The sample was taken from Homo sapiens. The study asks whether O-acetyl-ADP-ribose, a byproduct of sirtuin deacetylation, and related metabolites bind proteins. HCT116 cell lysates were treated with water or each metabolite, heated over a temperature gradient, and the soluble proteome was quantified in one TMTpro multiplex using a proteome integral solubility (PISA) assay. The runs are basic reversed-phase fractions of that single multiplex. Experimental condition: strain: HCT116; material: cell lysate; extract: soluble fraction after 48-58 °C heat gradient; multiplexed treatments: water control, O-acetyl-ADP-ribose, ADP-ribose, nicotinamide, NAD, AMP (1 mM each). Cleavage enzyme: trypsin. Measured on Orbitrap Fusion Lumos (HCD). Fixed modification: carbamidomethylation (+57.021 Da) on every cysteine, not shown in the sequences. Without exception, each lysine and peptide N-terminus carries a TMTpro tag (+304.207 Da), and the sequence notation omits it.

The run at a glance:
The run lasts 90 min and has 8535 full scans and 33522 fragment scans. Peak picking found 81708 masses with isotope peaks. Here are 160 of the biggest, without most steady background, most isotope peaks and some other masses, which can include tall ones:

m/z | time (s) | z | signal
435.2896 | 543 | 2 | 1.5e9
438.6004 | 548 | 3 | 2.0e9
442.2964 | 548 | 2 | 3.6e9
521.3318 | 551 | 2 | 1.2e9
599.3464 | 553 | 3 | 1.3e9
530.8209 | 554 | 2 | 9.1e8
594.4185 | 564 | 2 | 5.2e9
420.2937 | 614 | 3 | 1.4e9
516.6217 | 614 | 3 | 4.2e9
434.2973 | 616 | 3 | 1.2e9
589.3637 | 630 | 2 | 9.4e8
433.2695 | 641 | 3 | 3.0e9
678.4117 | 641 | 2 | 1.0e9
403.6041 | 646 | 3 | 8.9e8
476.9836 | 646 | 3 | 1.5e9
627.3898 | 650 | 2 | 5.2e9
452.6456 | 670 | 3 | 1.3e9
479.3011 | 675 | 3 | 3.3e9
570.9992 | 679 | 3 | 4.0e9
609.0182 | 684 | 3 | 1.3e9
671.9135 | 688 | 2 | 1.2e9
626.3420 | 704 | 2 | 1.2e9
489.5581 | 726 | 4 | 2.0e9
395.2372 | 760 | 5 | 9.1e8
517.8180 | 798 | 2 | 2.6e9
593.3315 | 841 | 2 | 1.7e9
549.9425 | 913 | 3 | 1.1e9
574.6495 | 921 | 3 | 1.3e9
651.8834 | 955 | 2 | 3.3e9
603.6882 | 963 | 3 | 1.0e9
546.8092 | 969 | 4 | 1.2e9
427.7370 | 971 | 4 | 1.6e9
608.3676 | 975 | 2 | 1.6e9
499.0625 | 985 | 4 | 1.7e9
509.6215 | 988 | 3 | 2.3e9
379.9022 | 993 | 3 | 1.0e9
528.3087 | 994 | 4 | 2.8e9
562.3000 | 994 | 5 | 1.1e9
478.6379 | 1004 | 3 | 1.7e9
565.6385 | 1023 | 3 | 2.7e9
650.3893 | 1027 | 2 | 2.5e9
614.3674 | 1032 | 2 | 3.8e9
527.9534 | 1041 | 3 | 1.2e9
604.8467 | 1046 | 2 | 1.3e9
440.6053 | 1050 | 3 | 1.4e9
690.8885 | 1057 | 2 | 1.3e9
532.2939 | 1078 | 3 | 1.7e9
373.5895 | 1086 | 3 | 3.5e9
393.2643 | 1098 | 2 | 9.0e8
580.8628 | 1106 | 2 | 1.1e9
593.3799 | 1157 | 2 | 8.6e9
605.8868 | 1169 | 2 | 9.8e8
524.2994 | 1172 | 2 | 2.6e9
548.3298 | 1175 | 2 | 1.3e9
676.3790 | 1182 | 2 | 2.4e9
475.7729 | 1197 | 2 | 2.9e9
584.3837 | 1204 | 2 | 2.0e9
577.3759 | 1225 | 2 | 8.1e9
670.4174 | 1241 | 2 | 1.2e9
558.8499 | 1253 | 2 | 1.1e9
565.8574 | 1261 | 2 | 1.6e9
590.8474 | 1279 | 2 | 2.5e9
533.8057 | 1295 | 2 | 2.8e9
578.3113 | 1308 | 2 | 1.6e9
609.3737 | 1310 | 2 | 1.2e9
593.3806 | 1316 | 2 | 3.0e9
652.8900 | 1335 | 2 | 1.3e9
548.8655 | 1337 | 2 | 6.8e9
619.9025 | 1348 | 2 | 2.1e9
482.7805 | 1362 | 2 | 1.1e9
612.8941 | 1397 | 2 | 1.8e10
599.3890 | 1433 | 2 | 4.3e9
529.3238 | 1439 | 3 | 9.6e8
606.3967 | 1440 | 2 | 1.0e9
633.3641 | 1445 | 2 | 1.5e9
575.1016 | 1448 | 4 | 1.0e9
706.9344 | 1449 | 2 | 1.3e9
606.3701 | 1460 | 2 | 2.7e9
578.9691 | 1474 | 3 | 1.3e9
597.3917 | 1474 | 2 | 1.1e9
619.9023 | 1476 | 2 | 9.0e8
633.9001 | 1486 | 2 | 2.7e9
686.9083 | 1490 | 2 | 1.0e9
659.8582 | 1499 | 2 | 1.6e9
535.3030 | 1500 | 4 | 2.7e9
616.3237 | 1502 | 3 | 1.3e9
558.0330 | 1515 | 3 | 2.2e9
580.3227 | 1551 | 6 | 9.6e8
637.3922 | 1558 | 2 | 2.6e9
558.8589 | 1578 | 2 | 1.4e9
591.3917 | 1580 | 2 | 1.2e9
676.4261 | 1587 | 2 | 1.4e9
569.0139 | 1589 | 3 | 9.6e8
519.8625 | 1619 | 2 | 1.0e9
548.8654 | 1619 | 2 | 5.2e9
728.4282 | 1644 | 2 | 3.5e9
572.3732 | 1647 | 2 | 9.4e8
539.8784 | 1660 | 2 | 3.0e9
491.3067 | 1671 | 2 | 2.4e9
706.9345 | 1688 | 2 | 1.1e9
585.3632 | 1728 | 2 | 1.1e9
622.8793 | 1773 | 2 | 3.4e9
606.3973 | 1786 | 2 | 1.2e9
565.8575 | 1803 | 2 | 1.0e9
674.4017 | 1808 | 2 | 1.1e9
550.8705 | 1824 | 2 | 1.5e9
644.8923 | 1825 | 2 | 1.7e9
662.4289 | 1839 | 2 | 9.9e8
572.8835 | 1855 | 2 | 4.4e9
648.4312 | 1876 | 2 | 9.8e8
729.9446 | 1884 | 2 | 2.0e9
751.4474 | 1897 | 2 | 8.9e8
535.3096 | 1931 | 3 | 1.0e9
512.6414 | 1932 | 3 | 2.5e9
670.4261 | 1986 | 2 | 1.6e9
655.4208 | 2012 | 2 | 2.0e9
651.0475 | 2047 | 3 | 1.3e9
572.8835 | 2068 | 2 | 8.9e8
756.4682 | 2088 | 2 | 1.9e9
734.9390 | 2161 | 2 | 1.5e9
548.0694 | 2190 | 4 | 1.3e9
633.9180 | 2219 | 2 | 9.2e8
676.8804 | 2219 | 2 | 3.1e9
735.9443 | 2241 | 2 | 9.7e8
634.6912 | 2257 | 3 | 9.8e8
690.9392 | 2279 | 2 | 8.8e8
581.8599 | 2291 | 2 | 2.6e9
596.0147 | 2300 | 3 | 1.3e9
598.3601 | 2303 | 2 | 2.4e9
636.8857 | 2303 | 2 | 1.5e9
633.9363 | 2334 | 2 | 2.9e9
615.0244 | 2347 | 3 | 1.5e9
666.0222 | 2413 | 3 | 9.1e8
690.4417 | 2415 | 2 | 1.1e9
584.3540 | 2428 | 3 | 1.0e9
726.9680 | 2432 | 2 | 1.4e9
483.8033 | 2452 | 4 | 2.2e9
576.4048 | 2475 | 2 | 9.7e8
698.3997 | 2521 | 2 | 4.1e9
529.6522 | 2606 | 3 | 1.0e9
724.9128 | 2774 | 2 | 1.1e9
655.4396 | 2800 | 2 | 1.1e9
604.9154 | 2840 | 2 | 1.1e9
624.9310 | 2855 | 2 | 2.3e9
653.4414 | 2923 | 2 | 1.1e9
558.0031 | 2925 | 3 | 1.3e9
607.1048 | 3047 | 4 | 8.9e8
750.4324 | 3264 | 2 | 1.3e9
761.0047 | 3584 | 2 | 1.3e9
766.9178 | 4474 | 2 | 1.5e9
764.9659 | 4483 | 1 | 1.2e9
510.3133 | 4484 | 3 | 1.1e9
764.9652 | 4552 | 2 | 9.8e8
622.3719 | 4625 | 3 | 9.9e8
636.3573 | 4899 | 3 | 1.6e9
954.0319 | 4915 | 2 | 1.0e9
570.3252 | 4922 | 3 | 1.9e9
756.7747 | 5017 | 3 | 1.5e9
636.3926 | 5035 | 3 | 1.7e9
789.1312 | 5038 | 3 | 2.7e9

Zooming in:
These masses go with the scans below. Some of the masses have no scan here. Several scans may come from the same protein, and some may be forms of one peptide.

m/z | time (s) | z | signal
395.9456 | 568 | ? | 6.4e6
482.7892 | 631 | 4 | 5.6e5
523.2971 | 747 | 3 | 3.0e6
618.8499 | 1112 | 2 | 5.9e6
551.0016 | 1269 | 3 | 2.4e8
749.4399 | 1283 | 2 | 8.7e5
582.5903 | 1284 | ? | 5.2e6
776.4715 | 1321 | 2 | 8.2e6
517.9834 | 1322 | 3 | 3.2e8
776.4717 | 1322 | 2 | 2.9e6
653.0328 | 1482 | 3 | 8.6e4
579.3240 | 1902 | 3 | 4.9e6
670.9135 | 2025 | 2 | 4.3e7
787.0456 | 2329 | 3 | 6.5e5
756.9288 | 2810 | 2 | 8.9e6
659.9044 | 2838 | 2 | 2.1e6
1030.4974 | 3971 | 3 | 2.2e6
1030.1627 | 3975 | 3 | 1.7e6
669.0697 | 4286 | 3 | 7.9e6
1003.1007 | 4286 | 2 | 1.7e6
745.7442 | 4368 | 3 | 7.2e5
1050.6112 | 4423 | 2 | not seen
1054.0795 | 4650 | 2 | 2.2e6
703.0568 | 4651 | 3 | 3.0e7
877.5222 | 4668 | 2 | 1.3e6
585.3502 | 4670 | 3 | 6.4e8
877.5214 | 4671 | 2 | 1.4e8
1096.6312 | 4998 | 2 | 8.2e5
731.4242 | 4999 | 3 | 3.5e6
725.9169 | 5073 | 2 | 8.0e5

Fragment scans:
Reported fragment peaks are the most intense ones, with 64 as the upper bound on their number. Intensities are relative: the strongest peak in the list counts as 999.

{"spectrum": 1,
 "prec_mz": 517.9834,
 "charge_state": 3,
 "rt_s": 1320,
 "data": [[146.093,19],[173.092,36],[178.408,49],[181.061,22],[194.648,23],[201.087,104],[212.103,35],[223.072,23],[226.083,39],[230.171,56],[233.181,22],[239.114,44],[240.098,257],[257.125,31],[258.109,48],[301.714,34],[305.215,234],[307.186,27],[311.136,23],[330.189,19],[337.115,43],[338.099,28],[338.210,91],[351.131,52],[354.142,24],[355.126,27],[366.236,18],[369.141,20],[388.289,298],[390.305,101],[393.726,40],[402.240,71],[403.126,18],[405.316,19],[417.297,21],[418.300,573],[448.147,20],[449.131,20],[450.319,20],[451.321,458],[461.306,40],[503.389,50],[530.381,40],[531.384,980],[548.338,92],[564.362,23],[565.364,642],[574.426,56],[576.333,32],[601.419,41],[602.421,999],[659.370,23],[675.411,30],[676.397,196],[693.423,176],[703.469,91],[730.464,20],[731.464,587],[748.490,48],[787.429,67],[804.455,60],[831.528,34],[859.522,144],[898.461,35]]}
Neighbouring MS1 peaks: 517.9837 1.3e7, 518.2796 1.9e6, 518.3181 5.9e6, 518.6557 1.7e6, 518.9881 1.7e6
Ions assigned: 451.32 = y1 +K | 565.36 = y2 +N | 693.42 = y3 +Q | 418.30 = b1 +L | 531.38 = b2 +L | 602.42 = b3 +A | 731.46 = b4 +E | 859.52 = b5 +Q | 548.34 = y2-NH3 | 675.41 = y3-H2O | 676.40 = y3-NH3 | 804.46 = y4-NH3 | 390.31 = a1 | 503.39 = a2 | 574.43 = a3 | 703.47 = a4 | 831.53 = a5 | 173.09 = AE-CO internal | 201.09 = AE internal | 240.10 = EQ-H2O internal | 257.13 = QQ internal | 258.11 = EQ internal | 305.22 = cleaved tag
ID: LLAEQQNK, secure, 99%

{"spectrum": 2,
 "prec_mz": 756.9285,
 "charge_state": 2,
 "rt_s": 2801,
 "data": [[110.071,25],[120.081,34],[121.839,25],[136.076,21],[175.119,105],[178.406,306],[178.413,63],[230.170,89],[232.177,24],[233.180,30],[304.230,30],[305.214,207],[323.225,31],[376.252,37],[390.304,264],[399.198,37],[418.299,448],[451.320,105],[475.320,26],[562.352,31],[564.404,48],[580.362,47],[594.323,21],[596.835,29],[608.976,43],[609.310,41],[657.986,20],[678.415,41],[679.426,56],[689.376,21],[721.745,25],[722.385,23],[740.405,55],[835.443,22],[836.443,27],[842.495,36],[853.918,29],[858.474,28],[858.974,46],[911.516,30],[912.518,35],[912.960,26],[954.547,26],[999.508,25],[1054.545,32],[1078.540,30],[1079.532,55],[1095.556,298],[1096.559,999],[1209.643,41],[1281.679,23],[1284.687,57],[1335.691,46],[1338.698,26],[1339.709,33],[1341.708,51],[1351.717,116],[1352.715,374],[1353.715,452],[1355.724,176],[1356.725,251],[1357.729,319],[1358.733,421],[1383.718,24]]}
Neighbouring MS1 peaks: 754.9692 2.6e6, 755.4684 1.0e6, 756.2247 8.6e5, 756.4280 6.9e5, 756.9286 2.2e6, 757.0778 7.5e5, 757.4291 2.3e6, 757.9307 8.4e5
Ions assigned: -
ID: unassigned

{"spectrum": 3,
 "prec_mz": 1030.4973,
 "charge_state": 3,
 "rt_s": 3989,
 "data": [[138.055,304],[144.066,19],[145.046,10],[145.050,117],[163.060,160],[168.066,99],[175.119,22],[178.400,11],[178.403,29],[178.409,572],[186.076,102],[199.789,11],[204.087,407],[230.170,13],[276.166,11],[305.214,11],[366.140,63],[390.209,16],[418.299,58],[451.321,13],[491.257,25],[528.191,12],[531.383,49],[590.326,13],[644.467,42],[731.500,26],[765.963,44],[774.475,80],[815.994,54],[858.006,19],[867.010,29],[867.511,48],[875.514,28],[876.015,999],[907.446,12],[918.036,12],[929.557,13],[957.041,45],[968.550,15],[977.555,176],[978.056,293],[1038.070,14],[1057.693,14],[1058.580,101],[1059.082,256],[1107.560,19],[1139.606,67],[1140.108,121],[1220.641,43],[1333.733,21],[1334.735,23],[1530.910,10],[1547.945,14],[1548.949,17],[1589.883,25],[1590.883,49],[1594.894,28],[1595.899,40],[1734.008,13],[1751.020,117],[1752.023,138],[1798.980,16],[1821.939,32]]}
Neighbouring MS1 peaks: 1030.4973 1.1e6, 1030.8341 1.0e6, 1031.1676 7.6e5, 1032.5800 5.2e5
Ions assigned: 175.12 = y1 +R | 276.17 = y2 +T | 390.21 = y3 +N | 491.26 = y4 +T | 590.33 = y5 +V | 418.30 = b1 +L | 531.38 = b2 +L | 644.47 = b3 +L | 731.50 = b4 +S | 1057.69 = b7 +INV | 138.06 = oxonium HexNAc fragment | 144.07 = oxonium HexNAc fragment | 168.07 = oxonium HexNAc-2H2O | 186.08 = oxonium HexNAc-H2O | 204.09 = oxonium HexNAc | 366.14 = oxonium HexHexNAc | 528.19 = oxonium Hex2HexNAc | 774.48 = Y0++ | 876.02 = Y1++ | 977.56 = Y2++ | 1058.58 = Y3++ | 1139.61 = Y4++ | 1220.64 = Y5++ | 1547.95 = Y0 | 1751.02 = Y1 | 305.21 = cleaved tag | 978.06 = Y2++ isotope | 1059.08 = Y3++ isotope | 1140.11 = Y4++ isotope | 1548.95 = Y0 isotope | 1752.02 = Y1 isotope
ID: LLLSIN[Glycan:HexNAc2Hex7]VTNTR with an M+1 precursor, probable, 90%

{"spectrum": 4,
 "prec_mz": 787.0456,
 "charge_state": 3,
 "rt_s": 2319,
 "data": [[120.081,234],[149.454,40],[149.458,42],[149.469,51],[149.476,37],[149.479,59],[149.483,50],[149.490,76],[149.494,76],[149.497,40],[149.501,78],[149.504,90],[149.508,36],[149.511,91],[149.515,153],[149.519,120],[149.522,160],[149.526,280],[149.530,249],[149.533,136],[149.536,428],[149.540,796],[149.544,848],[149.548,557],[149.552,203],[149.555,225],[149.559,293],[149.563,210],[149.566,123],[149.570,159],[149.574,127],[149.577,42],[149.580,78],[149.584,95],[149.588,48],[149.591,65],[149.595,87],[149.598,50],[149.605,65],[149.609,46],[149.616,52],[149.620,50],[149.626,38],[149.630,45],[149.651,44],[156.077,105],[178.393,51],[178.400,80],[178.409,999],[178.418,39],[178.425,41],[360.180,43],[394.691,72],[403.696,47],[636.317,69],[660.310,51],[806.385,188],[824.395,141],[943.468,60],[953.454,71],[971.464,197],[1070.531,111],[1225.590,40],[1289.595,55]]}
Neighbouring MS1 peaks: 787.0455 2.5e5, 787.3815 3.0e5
Ions assigned: 156.08 = y1 +H | 660.31 = y5 | 1289.60 = y11 | 636.32 = b3 +DSE | 824.40 = b5 +TS | 971.46 = b6 +F | 1070.53 = b7 +V | 1225.59 = y11-CH4SO | 806.39 = b5-H2O | 953.45 = b6-H2O | 943.47 = a6 | 120.08 = Imm-F
ID: DSETSFVPTNM[Oxidation]AVNYVQH, favoured, 70%

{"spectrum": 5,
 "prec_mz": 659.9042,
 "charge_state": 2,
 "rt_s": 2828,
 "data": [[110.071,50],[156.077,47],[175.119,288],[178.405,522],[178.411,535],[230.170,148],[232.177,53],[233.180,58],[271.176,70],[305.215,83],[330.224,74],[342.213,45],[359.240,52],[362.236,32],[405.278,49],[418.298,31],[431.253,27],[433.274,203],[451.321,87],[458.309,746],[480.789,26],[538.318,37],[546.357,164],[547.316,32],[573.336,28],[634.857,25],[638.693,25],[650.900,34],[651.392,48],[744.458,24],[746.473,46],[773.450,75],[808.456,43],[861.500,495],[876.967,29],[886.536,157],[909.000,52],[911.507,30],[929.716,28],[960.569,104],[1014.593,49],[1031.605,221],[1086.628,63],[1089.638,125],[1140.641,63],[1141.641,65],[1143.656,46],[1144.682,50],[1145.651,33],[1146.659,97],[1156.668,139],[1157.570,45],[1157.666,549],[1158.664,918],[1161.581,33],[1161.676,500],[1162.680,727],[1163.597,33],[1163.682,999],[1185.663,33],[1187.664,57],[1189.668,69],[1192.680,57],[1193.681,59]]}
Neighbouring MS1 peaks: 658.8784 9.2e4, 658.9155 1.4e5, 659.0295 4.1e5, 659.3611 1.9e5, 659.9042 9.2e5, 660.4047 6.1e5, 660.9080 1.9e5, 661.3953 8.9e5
Ions assigned: 175.12 = y1 +R | 359.24 = y3 +AI | 458.31 = y4 +V | 573.34 = y5 +D | 773.45 = y7 +LS | 886.54 = y8 +I | 433.27 = b1 +Q | 546.36 = b2 +I | 746.47 = b4 +LS | 861.50 = b5 +D | 960.57 = b6 +V | 1031.61 = b7 +A | 1144.68 = b8 +I | 271.18 = y2-NH3 | 342.21 = y3-NH3 | 405.28 = a1 | 650.90 = parent-H2O++ | 651.39 = parent-NH3++ | 305.22 = cleaved tag
ID: QILSDVAIR, secure, 99%

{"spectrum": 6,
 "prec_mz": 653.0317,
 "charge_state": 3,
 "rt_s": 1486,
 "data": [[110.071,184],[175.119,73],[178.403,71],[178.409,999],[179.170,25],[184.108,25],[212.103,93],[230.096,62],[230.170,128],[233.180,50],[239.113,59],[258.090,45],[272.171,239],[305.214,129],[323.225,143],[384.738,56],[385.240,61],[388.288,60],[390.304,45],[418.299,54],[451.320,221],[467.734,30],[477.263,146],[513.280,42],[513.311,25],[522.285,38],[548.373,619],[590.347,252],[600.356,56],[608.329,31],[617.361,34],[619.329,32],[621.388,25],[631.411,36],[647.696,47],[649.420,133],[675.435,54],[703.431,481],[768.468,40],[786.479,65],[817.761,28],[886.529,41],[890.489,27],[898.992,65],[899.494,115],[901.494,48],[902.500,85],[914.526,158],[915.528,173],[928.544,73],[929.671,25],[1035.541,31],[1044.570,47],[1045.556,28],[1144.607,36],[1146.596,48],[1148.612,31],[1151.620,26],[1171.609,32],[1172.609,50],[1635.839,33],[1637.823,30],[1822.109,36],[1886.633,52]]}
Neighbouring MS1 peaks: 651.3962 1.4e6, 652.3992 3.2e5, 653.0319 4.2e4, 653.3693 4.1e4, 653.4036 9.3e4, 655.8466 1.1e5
Ions assigned: 451.32 = y1 +K | 548.37 = y2 +P | 649.42 = y3 +T | 786.48 = y4 +H | 522.29 = y6++ +PC | 477.26 = b2 +GD | 590.35 = b3 +I | 703.43 = b4 +L | 914.53 = b6 +PN | 1171.61 = b8 +PC | 631.41 = y3-H2O | 768.47 = y4-H2O | 384.74 = y4-H2O++ | 513.28 = y6-H2O++ | 675.44 = a4 | 886.53 = a6 | 184.11 = PN-CO internal | 212.10 = PN internal | 230.10 = PC-CO internal | 239.11 = HT internal | 258.09 = PC internal | 110.07 = Imm-H | 305.21 = cleaved tag | 915.53 = b6 isotope
ID: GDILPNPCHTPK, secure, 99%

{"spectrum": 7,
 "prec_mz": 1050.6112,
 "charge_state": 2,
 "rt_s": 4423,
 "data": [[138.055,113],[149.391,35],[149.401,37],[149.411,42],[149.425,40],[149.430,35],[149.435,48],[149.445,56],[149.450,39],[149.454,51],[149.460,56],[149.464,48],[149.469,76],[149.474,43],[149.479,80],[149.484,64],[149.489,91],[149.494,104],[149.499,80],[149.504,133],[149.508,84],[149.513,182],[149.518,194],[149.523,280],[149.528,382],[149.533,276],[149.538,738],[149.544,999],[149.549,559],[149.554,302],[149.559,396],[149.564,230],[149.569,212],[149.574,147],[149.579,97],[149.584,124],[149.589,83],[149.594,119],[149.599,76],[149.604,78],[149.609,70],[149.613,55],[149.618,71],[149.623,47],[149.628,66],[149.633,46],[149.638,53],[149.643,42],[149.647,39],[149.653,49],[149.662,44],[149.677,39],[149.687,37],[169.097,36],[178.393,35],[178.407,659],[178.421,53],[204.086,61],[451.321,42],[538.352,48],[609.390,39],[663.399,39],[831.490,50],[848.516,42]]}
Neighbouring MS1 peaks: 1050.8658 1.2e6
Ions assigned: 451.32 = y1 +K | 538.35 = y2 +S | 609.39 = y3 +A
ID: QLEEYQGILLASK, probable, 90%

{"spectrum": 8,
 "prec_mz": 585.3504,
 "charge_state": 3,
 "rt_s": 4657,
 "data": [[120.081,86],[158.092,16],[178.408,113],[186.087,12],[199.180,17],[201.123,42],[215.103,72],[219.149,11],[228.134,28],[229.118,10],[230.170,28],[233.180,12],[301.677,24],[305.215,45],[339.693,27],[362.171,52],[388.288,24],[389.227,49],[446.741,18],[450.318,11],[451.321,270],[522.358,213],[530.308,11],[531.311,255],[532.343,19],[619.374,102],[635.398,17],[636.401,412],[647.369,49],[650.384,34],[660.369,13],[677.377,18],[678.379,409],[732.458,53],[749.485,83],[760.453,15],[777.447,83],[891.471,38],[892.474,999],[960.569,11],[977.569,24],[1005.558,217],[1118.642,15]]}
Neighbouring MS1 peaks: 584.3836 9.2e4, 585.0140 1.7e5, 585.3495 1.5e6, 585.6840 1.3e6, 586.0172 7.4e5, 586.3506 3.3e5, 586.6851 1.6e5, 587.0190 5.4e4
Ions assigned: 451.32 = y1 +K | 522.36 = y2 +A | 636.40 = y3 +N | 749.49 = y4 +I | 531.31 = b2 +PE | 678.38 = b3 +F | 777.45 = b4 +V | 892.47 = b5 +D | 1005.56 = b6 +I | 1118.64 = b7 +I | 619.37 = y3-NH3 | 732.46 = y4-NH3 | 960.57 = y6-NH3 | 660.37 = b3-H2O | 650.38 = a3 | 977.57 = a6 | 158.09 = NA-CO internal | 186.09 = NA internal | 201.12 = DI-CO internal | 215.10 = VD internal | 228.13 = IN internal | 229.12 = DI internal | 362.17 = FVD internal | 120.08 = Imm-F | 305.22 = cleaved tag
ID: PEFVDIINAK, secure, 99%

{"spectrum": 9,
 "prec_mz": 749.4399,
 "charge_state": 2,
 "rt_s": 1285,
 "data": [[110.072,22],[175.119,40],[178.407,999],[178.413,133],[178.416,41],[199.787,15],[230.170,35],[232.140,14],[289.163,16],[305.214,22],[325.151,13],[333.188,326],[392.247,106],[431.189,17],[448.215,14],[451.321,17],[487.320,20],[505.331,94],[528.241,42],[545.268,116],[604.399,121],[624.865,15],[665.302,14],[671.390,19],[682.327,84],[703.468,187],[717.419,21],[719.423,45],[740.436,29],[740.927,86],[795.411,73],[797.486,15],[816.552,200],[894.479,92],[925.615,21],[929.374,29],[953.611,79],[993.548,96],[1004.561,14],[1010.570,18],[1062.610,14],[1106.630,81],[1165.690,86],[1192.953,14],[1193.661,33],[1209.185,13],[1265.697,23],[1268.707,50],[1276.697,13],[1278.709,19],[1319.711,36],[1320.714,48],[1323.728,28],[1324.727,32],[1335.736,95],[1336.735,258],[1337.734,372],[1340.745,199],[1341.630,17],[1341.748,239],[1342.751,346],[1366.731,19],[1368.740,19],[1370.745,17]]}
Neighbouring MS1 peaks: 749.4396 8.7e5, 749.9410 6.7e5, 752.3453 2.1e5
Ions assigned: 175.12 = y1 +R | 232.14 = y2 +G | 333.19 = y3 +T | 448.22 = y4 +D | 545.27 = y5 +P | 682.33 = y6 +H | 795.41 = y7 +I | 894.48 = y8 +V | 993.55 = y9 +V | 1106.63 = y10 +I | 392.25 = b1 +S | 505.33 = b2 +I | 604.40 = b3 +V | 703.47 = b4 +V | 816.55 = b5 +I | 953.61 = b6 +H | 1165.69 = b8 +PD | 431.19 = y4-NH3 | 528.24 = y5-NH3 | 665.30 = y6-NH3 | 487.32 = b2-H2O | 624.87 = b9-H2O++ | 925.62 = a6 | 740.44 = parent-H2O++ | 740.93 = parent-NH3++ | 110.07 = Imm-H | 305.21 = cleaved tag
ID: SIVVIHPDTGR, secure, 99%

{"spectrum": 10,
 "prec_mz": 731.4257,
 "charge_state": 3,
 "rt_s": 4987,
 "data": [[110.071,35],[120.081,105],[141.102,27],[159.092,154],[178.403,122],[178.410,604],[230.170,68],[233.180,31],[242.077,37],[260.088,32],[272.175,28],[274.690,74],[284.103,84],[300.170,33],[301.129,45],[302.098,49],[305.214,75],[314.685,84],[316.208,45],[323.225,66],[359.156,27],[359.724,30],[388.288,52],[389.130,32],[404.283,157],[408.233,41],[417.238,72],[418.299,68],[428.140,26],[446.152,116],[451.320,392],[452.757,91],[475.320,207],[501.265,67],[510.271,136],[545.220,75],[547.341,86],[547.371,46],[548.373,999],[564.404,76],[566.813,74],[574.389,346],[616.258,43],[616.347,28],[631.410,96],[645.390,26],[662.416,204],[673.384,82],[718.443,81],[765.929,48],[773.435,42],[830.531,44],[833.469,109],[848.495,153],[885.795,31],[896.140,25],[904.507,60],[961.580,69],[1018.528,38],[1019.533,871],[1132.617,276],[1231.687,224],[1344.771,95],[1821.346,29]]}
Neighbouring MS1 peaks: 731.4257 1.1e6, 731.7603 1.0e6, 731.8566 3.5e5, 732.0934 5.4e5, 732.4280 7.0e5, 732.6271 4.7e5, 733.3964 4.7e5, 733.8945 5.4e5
Ions assigned: 451.32 = y1 +K | 548.37 = y2 +P | 274.69 = y2++ | 662.42 = y3 +N | 848.50 = y4 +W | 961.58 = y5 +I | 404.28 = b1 +V | 475.32 = b2 +A | 574.39 = b3 +V | 631.41 = b4 +G | 718.44 = b5 +S | 833.47 = b6 +D | 904.51 = b7 +A | 1019.53 = b8 +D | 1132.62 = b9 +L | 1231.69 = b10 +V | 1344.77 = b11 +I | 645.39 = y3-NH3 | 242.08 = GSD-H2O internal | 260.09 = GSD internal | 272.18 = IW-CO internal | 300.17 = IW internal | 301.13 = WN internal | 302.10 = DAD internal | 359.16 = VGSD internal | 389.13 = SDAD internal | 159.09 = Imm-W | 305.21 = cleaved tag
ID: VAVGSDADLVIWNPK, secure, 99%

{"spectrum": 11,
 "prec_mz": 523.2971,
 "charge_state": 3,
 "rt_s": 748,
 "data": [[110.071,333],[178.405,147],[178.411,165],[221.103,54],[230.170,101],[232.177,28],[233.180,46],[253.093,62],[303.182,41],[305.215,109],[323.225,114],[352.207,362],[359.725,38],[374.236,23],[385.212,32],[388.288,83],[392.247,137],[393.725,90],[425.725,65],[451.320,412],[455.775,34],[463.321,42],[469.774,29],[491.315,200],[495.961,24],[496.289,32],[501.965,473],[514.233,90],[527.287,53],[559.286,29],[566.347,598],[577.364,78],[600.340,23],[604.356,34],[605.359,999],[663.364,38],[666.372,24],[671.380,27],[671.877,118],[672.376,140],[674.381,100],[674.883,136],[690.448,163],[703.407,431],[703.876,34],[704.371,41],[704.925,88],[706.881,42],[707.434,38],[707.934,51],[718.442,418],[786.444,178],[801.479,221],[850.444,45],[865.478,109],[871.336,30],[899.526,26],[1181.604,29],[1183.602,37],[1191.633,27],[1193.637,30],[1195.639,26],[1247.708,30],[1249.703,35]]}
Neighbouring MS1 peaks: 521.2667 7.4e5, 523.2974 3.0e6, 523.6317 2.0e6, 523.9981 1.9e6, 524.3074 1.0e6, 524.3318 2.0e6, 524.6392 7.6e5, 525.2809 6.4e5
Ions assigned: 451.32 = y1 +K | 566.35 = y2 +D | 703.41 = y3 +H | 352.21 = y3++ | 850.44 = y4 +M[Oxidation] | 425.73 = y4++ | 392.25 = b1 +S | 491.32 = b2 +V | 605.36 = b3 +N | 718.44 = b4 +I | 865.48 = b5 +M[Oxidation] | 559.29 = b7++ +HD | 786.44 = y4-CH4SO | 393.73 = y4-CH4SO++ | 899.53 = y5-CH4SO | 801.48 = b5-CH4SO | 463.32 = a2 | 577.36 = a3 | 690.45 = a4 | 501.97 = parent-CH4SO+++ | 253.09 = HD internal | 110.07 = Imm-H | 305.22 = cleaved tag
ID: SVNIM[Oxidation]HDK, secure, 99%

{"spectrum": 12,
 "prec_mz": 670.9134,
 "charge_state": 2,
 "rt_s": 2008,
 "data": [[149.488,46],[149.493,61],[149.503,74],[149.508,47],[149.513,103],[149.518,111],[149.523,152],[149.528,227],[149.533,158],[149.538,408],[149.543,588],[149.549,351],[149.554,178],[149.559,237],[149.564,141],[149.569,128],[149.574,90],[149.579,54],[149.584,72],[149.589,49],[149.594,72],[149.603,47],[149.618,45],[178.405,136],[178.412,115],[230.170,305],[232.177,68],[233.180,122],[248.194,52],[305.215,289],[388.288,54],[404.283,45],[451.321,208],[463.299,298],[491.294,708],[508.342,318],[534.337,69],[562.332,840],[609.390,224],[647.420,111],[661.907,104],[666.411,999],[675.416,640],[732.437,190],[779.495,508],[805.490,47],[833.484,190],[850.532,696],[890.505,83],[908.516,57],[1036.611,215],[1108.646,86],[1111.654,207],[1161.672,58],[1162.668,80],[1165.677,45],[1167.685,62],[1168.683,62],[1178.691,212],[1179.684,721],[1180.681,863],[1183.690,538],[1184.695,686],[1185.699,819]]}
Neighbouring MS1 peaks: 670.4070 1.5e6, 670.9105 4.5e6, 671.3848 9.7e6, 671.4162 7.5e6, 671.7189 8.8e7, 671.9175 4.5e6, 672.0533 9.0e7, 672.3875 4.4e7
Ions assigned: 451.32 = y1 +K | 508.34 = y2 +G | 609.39 = y3 +T | 666.41 = y4 +G | 779.50 = y5 +I | 850.53 = y6 +A | 491.29 = b1 +W | 562.33 = b2 +A | 675.42 = b3 +I | 732.44 = b4 +G | 833.48 = b5 +T | 890.51 = b6 +G | 463.30 = a1 | 534.34 = a2 | 647.42 = a3 | 805.49 = a5 | 661.91 = parent-H2O++ | 305.22 = cleaved tag
ID: WAIGTGK, secure, 99%

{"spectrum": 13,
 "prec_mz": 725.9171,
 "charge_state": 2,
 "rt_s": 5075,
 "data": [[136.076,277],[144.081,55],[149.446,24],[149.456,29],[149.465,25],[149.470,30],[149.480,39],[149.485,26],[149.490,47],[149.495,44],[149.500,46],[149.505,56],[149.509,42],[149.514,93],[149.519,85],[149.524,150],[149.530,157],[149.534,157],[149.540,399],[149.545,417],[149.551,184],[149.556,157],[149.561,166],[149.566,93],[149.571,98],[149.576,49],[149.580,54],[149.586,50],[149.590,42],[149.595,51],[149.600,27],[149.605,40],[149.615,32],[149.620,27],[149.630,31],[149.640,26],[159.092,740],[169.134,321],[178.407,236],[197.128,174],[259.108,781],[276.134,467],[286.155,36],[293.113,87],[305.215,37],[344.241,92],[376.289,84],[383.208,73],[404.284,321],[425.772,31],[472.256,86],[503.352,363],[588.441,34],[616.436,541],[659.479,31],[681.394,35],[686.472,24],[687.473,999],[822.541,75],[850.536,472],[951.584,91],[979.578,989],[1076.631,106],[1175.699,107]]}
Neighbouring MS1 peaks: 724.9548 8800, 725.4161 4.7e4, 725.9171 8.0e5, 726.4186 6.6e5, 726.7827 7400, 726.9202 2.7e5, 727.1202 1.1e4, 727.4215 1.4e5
Ions assigned: 276.13 = y2 +WA | 472.26 = y4 +PV | 404.28 = b1 +V | 503.35 = b2 +V | 616.44 = b3 +L | 687.47 = b4 +A | 850.54 = b5 +Y | 979.58 = b6 +E | 1076.63 = b7 +P | 1175.70 = b8 +V | 376.29 = a1 | 588.44 = a3 | 659.48 = a4 | 822.54 = a5 | 951.58 = a6 | 169.13 = PV-CO internal | 197.13 = PV internal | 286.16 = VW internal | 293.11 = YE internal | 383.21 = PVW internal | 136.08 = Imm-Y | 159.09 = Imm-W | 305.22 = cleaved tag
ID: VVLAYEPVWA, secure, 99%

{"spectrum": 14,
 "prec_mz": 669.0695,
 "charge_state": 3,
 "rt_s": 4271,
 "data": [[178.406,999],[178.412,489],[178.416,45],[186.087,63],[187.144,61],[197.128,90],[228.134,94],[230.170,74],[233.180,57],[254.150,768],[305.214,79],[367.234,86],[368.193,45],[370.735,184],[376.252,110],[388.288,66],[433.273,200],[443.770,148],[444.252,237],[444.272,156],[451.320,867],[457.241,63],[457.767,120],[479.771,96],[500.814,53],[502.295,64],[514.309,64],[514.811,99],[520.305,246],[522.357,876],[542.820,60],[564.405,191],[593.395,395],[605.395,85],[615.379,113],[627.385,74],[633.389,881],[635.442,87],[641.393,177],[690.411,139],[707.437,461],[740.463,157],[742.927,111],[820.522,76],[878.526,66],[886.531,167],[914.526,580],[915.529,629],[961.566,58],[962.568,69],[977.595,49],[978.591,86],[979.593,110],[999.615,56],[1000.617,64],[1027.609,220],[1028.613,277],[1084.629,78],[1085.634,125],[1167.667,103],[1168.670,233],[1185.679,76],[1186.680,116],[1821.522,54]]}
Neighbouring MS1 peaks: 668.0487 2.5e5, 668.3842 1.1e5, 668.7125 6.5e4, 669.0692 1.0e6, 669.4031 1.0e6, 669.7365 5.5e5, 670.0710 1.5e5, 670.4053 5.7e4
Ions assigned: 451.32 = y1 +K | 522.36 = y2 +A | 593.40 = y3 +A | 707.44 = y4 +N | 820.52 = y5 +L | 978.59 = y7 +GT | 433.27 = b1 +Q | 520.31 = b2 +S | 633.39 = b3 +L | 690.41 = b4 +G | 914.53 = b6 +E[Dehydrated]L | 1027.61 = b7 +I | 1084.63 = b8 +G | 1185.68 = b9 +T | 961.57 = y7-NH3 | 502.30 = b2-H2O | 615.38 = b3-H2O | 1167.67 = b9-H2O | 605.40 = a3 | 886.53 = a6 | 999.62 = a7 | 186.09 = NA internal | 228.13 = LN internal | 305.21 = cleaved tag | 915.53 = b6 isotope | 962.57 = y7-NH3 isotope | 1000.62 = a7 isotope | 1028.61 = b7 isotope
ID: QSLGE[Dehydrated]LIGTLNAAK, probable, 85%

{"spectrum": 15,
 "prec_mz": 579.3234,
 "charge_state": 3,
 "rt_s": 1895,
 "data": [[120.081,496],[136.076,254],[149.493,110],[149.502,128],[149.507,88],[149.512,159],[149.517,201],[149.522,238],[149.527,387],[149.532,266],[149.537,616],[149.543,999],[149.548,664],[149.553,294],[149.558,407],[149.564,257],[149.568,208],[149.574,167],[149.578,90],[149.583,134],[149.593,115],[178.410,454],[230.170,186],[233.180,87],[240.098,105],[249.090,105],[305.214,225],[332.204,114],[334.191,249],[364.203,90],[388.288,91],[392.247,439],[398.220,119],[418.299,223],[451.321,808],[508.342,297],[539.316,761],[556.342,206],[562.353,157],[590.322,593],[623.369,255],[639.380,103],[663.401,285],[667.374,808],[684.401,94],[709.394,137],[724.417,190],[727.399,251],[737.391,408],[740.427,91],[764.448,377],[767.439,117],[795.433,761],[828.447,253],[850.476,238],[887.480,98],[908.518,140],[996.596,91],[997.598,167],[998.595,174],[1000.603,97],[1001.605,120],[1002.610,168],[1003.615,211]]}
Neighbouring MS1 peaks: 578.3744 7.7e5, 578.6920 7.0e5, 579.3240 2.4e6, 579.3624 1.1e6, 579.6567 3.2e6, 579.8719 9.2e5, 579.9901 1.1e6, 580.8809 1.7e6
Ions assigned: 451.32 = y1 +K | 727.40 = y3 +M[Oxidation]E | 364.20 = y3++ | 828.45 = y4 +T | 392.25 = b1 +S | 539.32 = b2 +F | 667.37 = b3 +Q | 795.43 = b4 +Q | 908.52 = b5 +L | 562.35 = y2-H2O | 663.40 = y3-CH4SO | 709.39 = y3-H2O | 332.20 = y3-CH4SO++ | 764.45 = y4-CH4SO | 590.32 = y7-H2O++ | 639.38 = a3 | 767.44 = a4 | 120.08 = Imm-F | 305.21 = cleaved tag
ID: SFQQLTM[Oxidation]EK, secure, 99%

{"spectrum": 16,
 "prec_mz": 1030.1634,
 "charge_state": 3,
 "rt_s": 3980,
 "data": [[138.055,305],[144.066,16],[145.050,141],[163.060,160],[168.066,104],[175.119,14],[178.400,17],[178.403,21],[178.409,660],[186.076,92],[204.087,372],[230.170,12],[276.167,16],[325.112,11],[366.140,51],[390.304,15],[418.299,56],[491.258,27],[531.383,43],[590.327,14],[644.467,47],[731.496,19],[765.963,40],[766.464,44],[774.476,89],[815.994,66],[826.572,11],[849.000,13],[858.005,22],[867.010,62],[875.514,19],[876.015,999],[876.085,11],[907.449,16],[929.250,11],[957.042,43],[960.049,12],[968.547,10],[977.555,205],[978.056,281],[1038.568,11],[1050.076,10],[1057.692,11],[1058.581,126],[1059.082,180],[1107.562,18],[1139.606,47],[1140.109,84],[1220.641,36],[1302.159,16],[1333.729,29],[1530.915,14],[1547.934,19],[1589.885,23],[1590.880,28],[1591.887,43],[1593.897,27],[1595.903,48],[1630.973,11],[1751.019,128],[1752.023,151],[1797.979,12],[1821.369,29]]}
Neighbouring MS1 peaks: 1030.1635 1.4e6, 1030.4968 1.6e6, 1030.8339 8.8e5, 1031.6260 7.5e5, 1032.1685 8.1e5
Ions assigned: 175.12 = y1 +R | 276.17 = y2 +T | 491.26 = y4 +TN | 590.33 = y5 +V | 418.30 = b1 +L | 531.38 = b2 +L | 644.47 = b3 +L | 731.50 = b4 +S | 1057.69 = b7 +INV | 826.57 = b5-H2O | 390.30 = a1 | 138.06 = oxonium HexNAc fragment | 144.07 = oxonium HexNAc fragment | 168.07 = oxonium HexNAc-2H2O | 186.08 = oxonium HexNAc-H2O | 204.09 = oxonium HexNAc | 366.14 = oxonium HexHexNAc | 774.48 = Y0++ | 876.02 = Y1++ | 977.56 = Y2++ | 1058.58 = Y3++ | 1139.61 = Y4++ | 1220.64 = Y5++ | 1547.93 = Y0 | 1751.02 = Y1 | 978.06 = Y2++ isotope | 1059.08 = Y3++ isotope | 1140.11 = Y4++ isotope | 1752.02 = Y1 isotope
ID: LLLSIN[Glycan:HexNAc2Hex7]VTNTR, probable, 90%

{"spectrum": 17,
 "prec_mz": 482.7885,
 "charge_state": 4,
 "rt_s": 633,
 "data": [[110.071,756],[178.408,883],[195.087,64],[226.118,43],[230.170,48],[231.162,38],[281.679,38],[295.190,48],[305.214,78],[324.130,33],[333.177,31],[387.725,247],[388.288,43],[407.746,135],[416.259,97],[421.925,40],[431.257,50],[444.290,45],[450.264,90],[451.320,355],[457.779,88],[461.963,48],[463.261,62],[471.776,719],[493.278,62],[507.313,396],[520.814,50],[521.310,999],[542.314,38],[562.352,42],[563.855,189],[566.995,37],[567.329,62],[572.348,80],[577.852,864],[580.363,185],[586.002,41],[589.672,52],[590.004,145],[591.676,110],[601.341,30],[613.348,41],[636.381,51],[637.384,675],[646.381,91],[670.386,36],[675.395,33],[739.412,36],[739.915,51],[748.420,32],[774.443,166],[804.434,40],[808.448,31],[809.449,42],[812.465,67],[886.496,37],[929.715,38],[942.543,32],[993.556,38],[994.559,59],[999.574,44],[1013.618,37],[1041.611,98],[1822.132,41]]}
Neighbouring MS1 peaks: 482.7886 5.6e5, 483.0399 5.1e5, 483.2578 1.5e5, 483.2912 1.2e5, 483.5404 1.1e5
Ions assigned: 451.32 = y1 +K | 580.36 = y2 +E | 637.38 = y3 +G | 774.44 = y4 +H | 387.73 = y4++ | 670.39 = y9++ | 231.16 = b1++ +R | 295.19 = b2++ +Q | 407.75 = b4++ +PQ | 942.54 = b5 +Q | 471.78 = b5++ | 1041.61 = b6 +V | 521.31 = b6++ | 577.85 = b7++ +I | 646.38 = b8++ +H | 431.26 = b8+++ | 450.26 = b9+++ +G | 739.41 = b10++ +E | 493.28 = b10+++ | 562.35 = y2-H2O | 281.68 = y2-H2O++ | 613.35 = y8-NH3++ | 572.35 = b2-NH3 | 463.26 = b5-NH3++ | 1013.62 = a6 | 195.09 = HG internal | 226.12 = QP internal | 324.13 = HGE internal | 110.07 = Imm-H | 305.21 = cleaved tag | 739.92 = b10++ isotope
ID: RQPQQVIHGEK, secure, 99%

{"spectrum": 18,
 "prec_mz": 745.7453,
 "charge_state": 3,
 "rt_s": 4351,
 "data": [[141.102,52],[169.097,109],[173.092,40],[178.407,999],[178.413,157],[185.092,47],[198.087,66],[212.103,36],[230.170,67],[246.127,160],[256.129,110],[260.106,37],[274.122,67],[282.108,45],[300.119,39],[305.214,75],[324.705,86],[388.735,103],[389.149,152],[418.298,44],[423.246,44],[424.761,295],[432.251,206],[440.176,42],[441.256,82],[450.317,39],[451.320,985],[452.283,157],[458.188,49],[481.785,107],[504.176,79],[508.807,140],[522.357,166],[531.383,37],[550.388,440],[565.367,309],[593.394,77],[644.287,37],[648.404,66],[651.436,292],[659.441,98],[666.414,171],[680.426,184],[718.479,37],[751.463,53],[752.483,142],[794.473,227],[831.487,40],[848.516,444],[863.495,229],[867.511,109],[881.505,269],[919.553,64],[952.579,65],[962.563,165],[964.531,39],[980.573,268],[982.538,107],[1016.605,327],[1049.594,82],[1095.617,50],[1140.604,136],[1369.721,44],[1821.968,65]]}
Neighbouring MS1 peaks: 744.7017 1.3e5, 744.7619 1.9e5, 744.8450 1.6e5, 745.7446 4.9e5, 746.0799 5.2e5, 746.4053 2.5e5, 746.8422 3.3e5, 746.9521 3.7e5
Ions assigned: 451.32 = y1 +K | 550.39 = y2 +V | 651.44 = y3 +T | 752.48 = y4 +T | 867.51 = y5 +D | 982.54 = y6 +D | 1095.62 = y7 +L | 452.28 = b1 +F | 565.37 = b2 +L | 666.41 = b3 +T | 794.47 = b4 +Q | 881.51 = b5 +S | 980.57 = b6 +V | 1140.60 = b7 +C | 964.53 = y6-H2O | 648.40 = b3-H2O | 863.50 = b5-H2O | 962.56 = b6-H2O | 952.58 = a6 | 246.13 = CL-CO internal | 260.11 = VC internal | 274.12 = CL internal | 389.15 = CLD internal | 504.18 = CLDD internal | 305.21 = cleaved tag
ID: FLTQSVCLDDTTVK, secure, 99%

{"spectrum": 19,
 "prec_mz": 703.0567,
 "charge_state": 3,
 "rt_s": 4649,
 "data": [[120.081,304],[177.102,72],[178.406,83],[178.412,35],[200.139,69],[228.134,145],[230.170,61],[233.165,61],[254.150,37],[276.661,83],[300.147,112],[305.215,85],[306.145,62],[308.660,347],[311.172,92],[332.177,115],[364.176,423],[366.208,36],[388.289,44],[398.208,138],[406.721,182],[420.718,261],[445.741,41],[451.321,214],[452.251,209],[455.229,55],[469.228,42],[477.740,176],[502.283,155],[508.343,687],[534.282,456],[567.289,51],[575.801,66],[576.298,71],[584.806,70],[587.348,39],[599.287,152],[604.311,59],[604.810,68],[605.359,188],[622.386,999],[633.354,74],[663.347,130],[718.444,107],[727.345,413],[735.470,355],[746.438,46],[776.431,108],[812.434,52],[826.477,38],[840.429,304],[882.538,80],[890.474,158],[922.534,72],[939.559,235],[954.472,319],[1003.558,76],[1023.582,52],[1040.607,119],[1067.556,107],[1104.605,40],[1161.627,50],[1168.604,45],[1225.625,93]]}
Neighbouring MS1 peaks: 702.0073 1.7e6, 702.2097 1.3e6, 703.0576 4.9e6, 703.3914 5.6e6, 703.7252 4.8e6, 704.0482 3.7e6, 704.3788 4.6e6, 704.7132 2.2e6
Ions assigned: 451.32 = y1 +K | 508.34 = y2 +G | 622.39 = y3 +N | 735.47 = y4 +L | 882.54 = y5 +F | 939.56 = y6 +G | 1040.61 = y7 +T | 452.25 = b1 +M[Oxidation] | 599.29 = b2 +M[Oxidation] | 727.35 = b3 +Q | 840.43 = b4 +I | 954.47 = b5 +N | 1067.56 = b6 +L | 1168.60 = b7 +T | 1225.63 = b8 +G | 605.36 = y3-NH3 | 718.44 = y4-NH3 | 922.53 = y6-NH3 | 1023.58 = y7-NH3 | 663.35 = b3-CH4SO | 776.43 = b4-CH4SO | 890.47 = b5-CH4SO | 1003.56 = b6-CH4SO | 1104.61 = b7-CH4SO | 1161.63 = b8-CH4SO | 812.43 = a4 | 200.14 = IN-CO internal | 228.13 = IN internal | 306.15 = TGF internal | 120.08 = Imm-F | 305.22 = cleaved tag
ID: M[Oxidation]M[Oxidation]QINLTGFLNGK, secure, 99%

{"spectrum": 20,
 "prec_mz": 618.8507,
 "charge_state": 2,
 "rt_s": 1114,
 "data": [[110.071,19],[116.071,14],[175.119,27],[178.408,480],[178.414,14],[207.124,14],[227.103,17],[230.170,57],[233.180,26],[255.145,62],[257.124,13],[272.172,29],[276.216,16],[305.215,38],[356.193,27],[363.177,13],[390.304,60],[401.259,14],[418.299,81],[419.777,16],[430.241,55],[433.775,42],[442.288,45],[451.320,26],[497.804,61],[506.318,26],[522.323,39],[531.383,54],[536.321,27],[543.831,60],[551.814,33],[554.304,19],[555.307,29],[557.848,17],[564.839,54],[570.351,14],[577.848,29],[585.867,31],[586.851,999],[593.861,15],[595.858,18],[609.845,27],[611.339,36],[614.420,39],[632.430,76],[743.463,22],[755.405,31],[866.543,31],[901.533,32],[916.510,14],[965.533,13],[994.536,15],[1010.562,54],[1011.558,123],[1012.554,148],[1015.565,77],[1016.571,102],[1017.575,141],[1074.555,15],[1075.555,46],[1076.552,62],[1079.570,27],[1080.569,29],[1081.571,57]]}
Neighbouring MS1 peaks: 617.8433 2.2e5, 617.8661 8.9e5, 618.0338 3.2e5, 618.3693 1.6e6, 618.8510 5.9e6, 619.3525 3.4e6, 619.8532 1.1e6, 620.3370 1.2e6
Ions assigned: 175.12 = y1 +R | 272.17 = y2 +P | 430.24 = y4 +GT | 418.30 = b1 +I | 531.38 = b2 +L | 965.53 = b6 | 255.15 = y2-NH3 | 356.19 = y3-NH3 | 755.41 = y7-CH4SO | 614.42 = b3-CH4SO | 743.46 = b4-CH4SO | 901.53 = b6-CH4SO | 390.30 = a1 | 586.85 = parent-CH4SO++ | 609.85 = parent-H2O++ | 305.22 = cleaved tag
ID: ILM[Oxidation]EGTPR, probable, 90%

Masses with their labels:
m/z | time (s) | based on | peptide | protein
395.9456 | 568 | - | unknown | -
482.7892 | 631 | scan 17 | RQPQQVIHGEK | ITGA3
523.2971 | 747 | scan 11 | SVNIM[Oxidation]HDK | CYP4F11
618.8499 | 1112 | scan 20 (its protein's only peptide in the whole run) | ILM[Oxidation]EGTPR | SLC30A3 (rests on one peptide)
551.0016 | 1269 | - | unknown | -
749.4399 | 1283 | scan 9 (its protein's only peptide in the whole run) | SIVVIHPDTGR | PPL (rests on one peptide)
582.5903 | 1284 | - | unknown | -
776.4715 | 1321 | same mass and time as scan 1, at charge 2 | LLAEQQNK | C9orf78
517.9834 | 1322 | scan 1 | LLAEQQNK | C9orf78
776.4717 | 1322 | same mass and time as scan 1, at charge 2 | LLAEQQNK | C9orf78
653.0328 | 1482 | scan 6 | GDILPNPCHTPK | SSH2
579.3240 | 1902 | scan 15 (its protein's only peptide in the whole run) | SFQQLTM[Oxidation]EK | TACC1 (rests on one peptide)
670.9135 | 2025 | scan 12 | WAIGTGK | TPI1
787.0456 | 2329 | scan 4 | DSETSFVPTNM[Oxidation]AVNYVQH (uncertain) | C9orf78, if the peptide is right
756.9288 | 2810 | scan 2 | unknown | -
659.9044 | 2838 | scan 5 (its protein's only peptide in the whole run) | QILSDVAIR | MYO5C (rests on one peptide)
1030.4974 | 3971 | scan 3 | LLLSIN[Glycan:HexNAc2Hex7]VTNTR with an M+1 precursor | ITGA3
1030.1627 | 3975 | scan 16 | LLLSIN[Glycan:HexNAc2Hex7]VTNTR | ITGA3
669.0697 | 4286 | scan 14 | QSLGE[Dehydrated]LIGTLNAAK | TPI1
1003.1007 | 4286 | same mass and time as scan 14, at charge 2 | QSLGE[Dehydrated]LIGTLNAAK | TPI1
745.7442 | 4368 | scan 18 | FLTQSVCLDDTTVK | RAB5B
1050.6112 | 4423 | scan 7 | QLEEYQGILLASK | SSH2
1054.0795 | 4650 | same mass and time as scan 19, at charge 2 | M[Oxidation]M[Oxidation]QINLTGFLNGK | SRRM1
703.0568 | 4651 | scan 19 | M[Oxidation]M[Oxidation]QINLTGFLNGK | SRRM1
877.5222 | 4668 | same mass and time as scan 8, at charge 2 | PEFVDIINAK | TPI1
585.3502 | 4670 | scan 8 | PEFVDIINAK | TPI1
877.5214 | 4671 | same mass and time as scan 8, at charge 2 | PEFVDIINAK | TPI1
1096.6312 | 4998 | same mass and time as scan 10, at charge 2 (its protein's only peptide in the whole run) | VAVGSDADLVIWNPK | DPYSL4 (rests on one peptide)
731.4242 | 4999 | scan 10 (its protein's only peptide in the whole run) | VAVGSDADLVIWNPK | DPYSL4 (rests on one peptide)
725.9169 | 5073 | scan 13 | VVLAYEPVWA | TPI1

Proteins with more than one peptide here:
- Scans 3, 16 and 17: 2 peptides of Integrin alpha-3 (ITGA3, P26006). These scans cover residues 411-421 and 651-661 of its 1051 residues.
- Scans 6 and 7: 2 peptides of Protein phosphatase Slingshot homolog 2 (SSH2, Q76I76). These scans cover residues 438-450 and 770-781 of its 1423 residues.
- Scans 8, 12, 13 and 14: 4 peptides of Triosephosphate isomerase (TPI1, P60174). These scans cover residues 20-33, 161-175 and 239-248 of its 249 residues.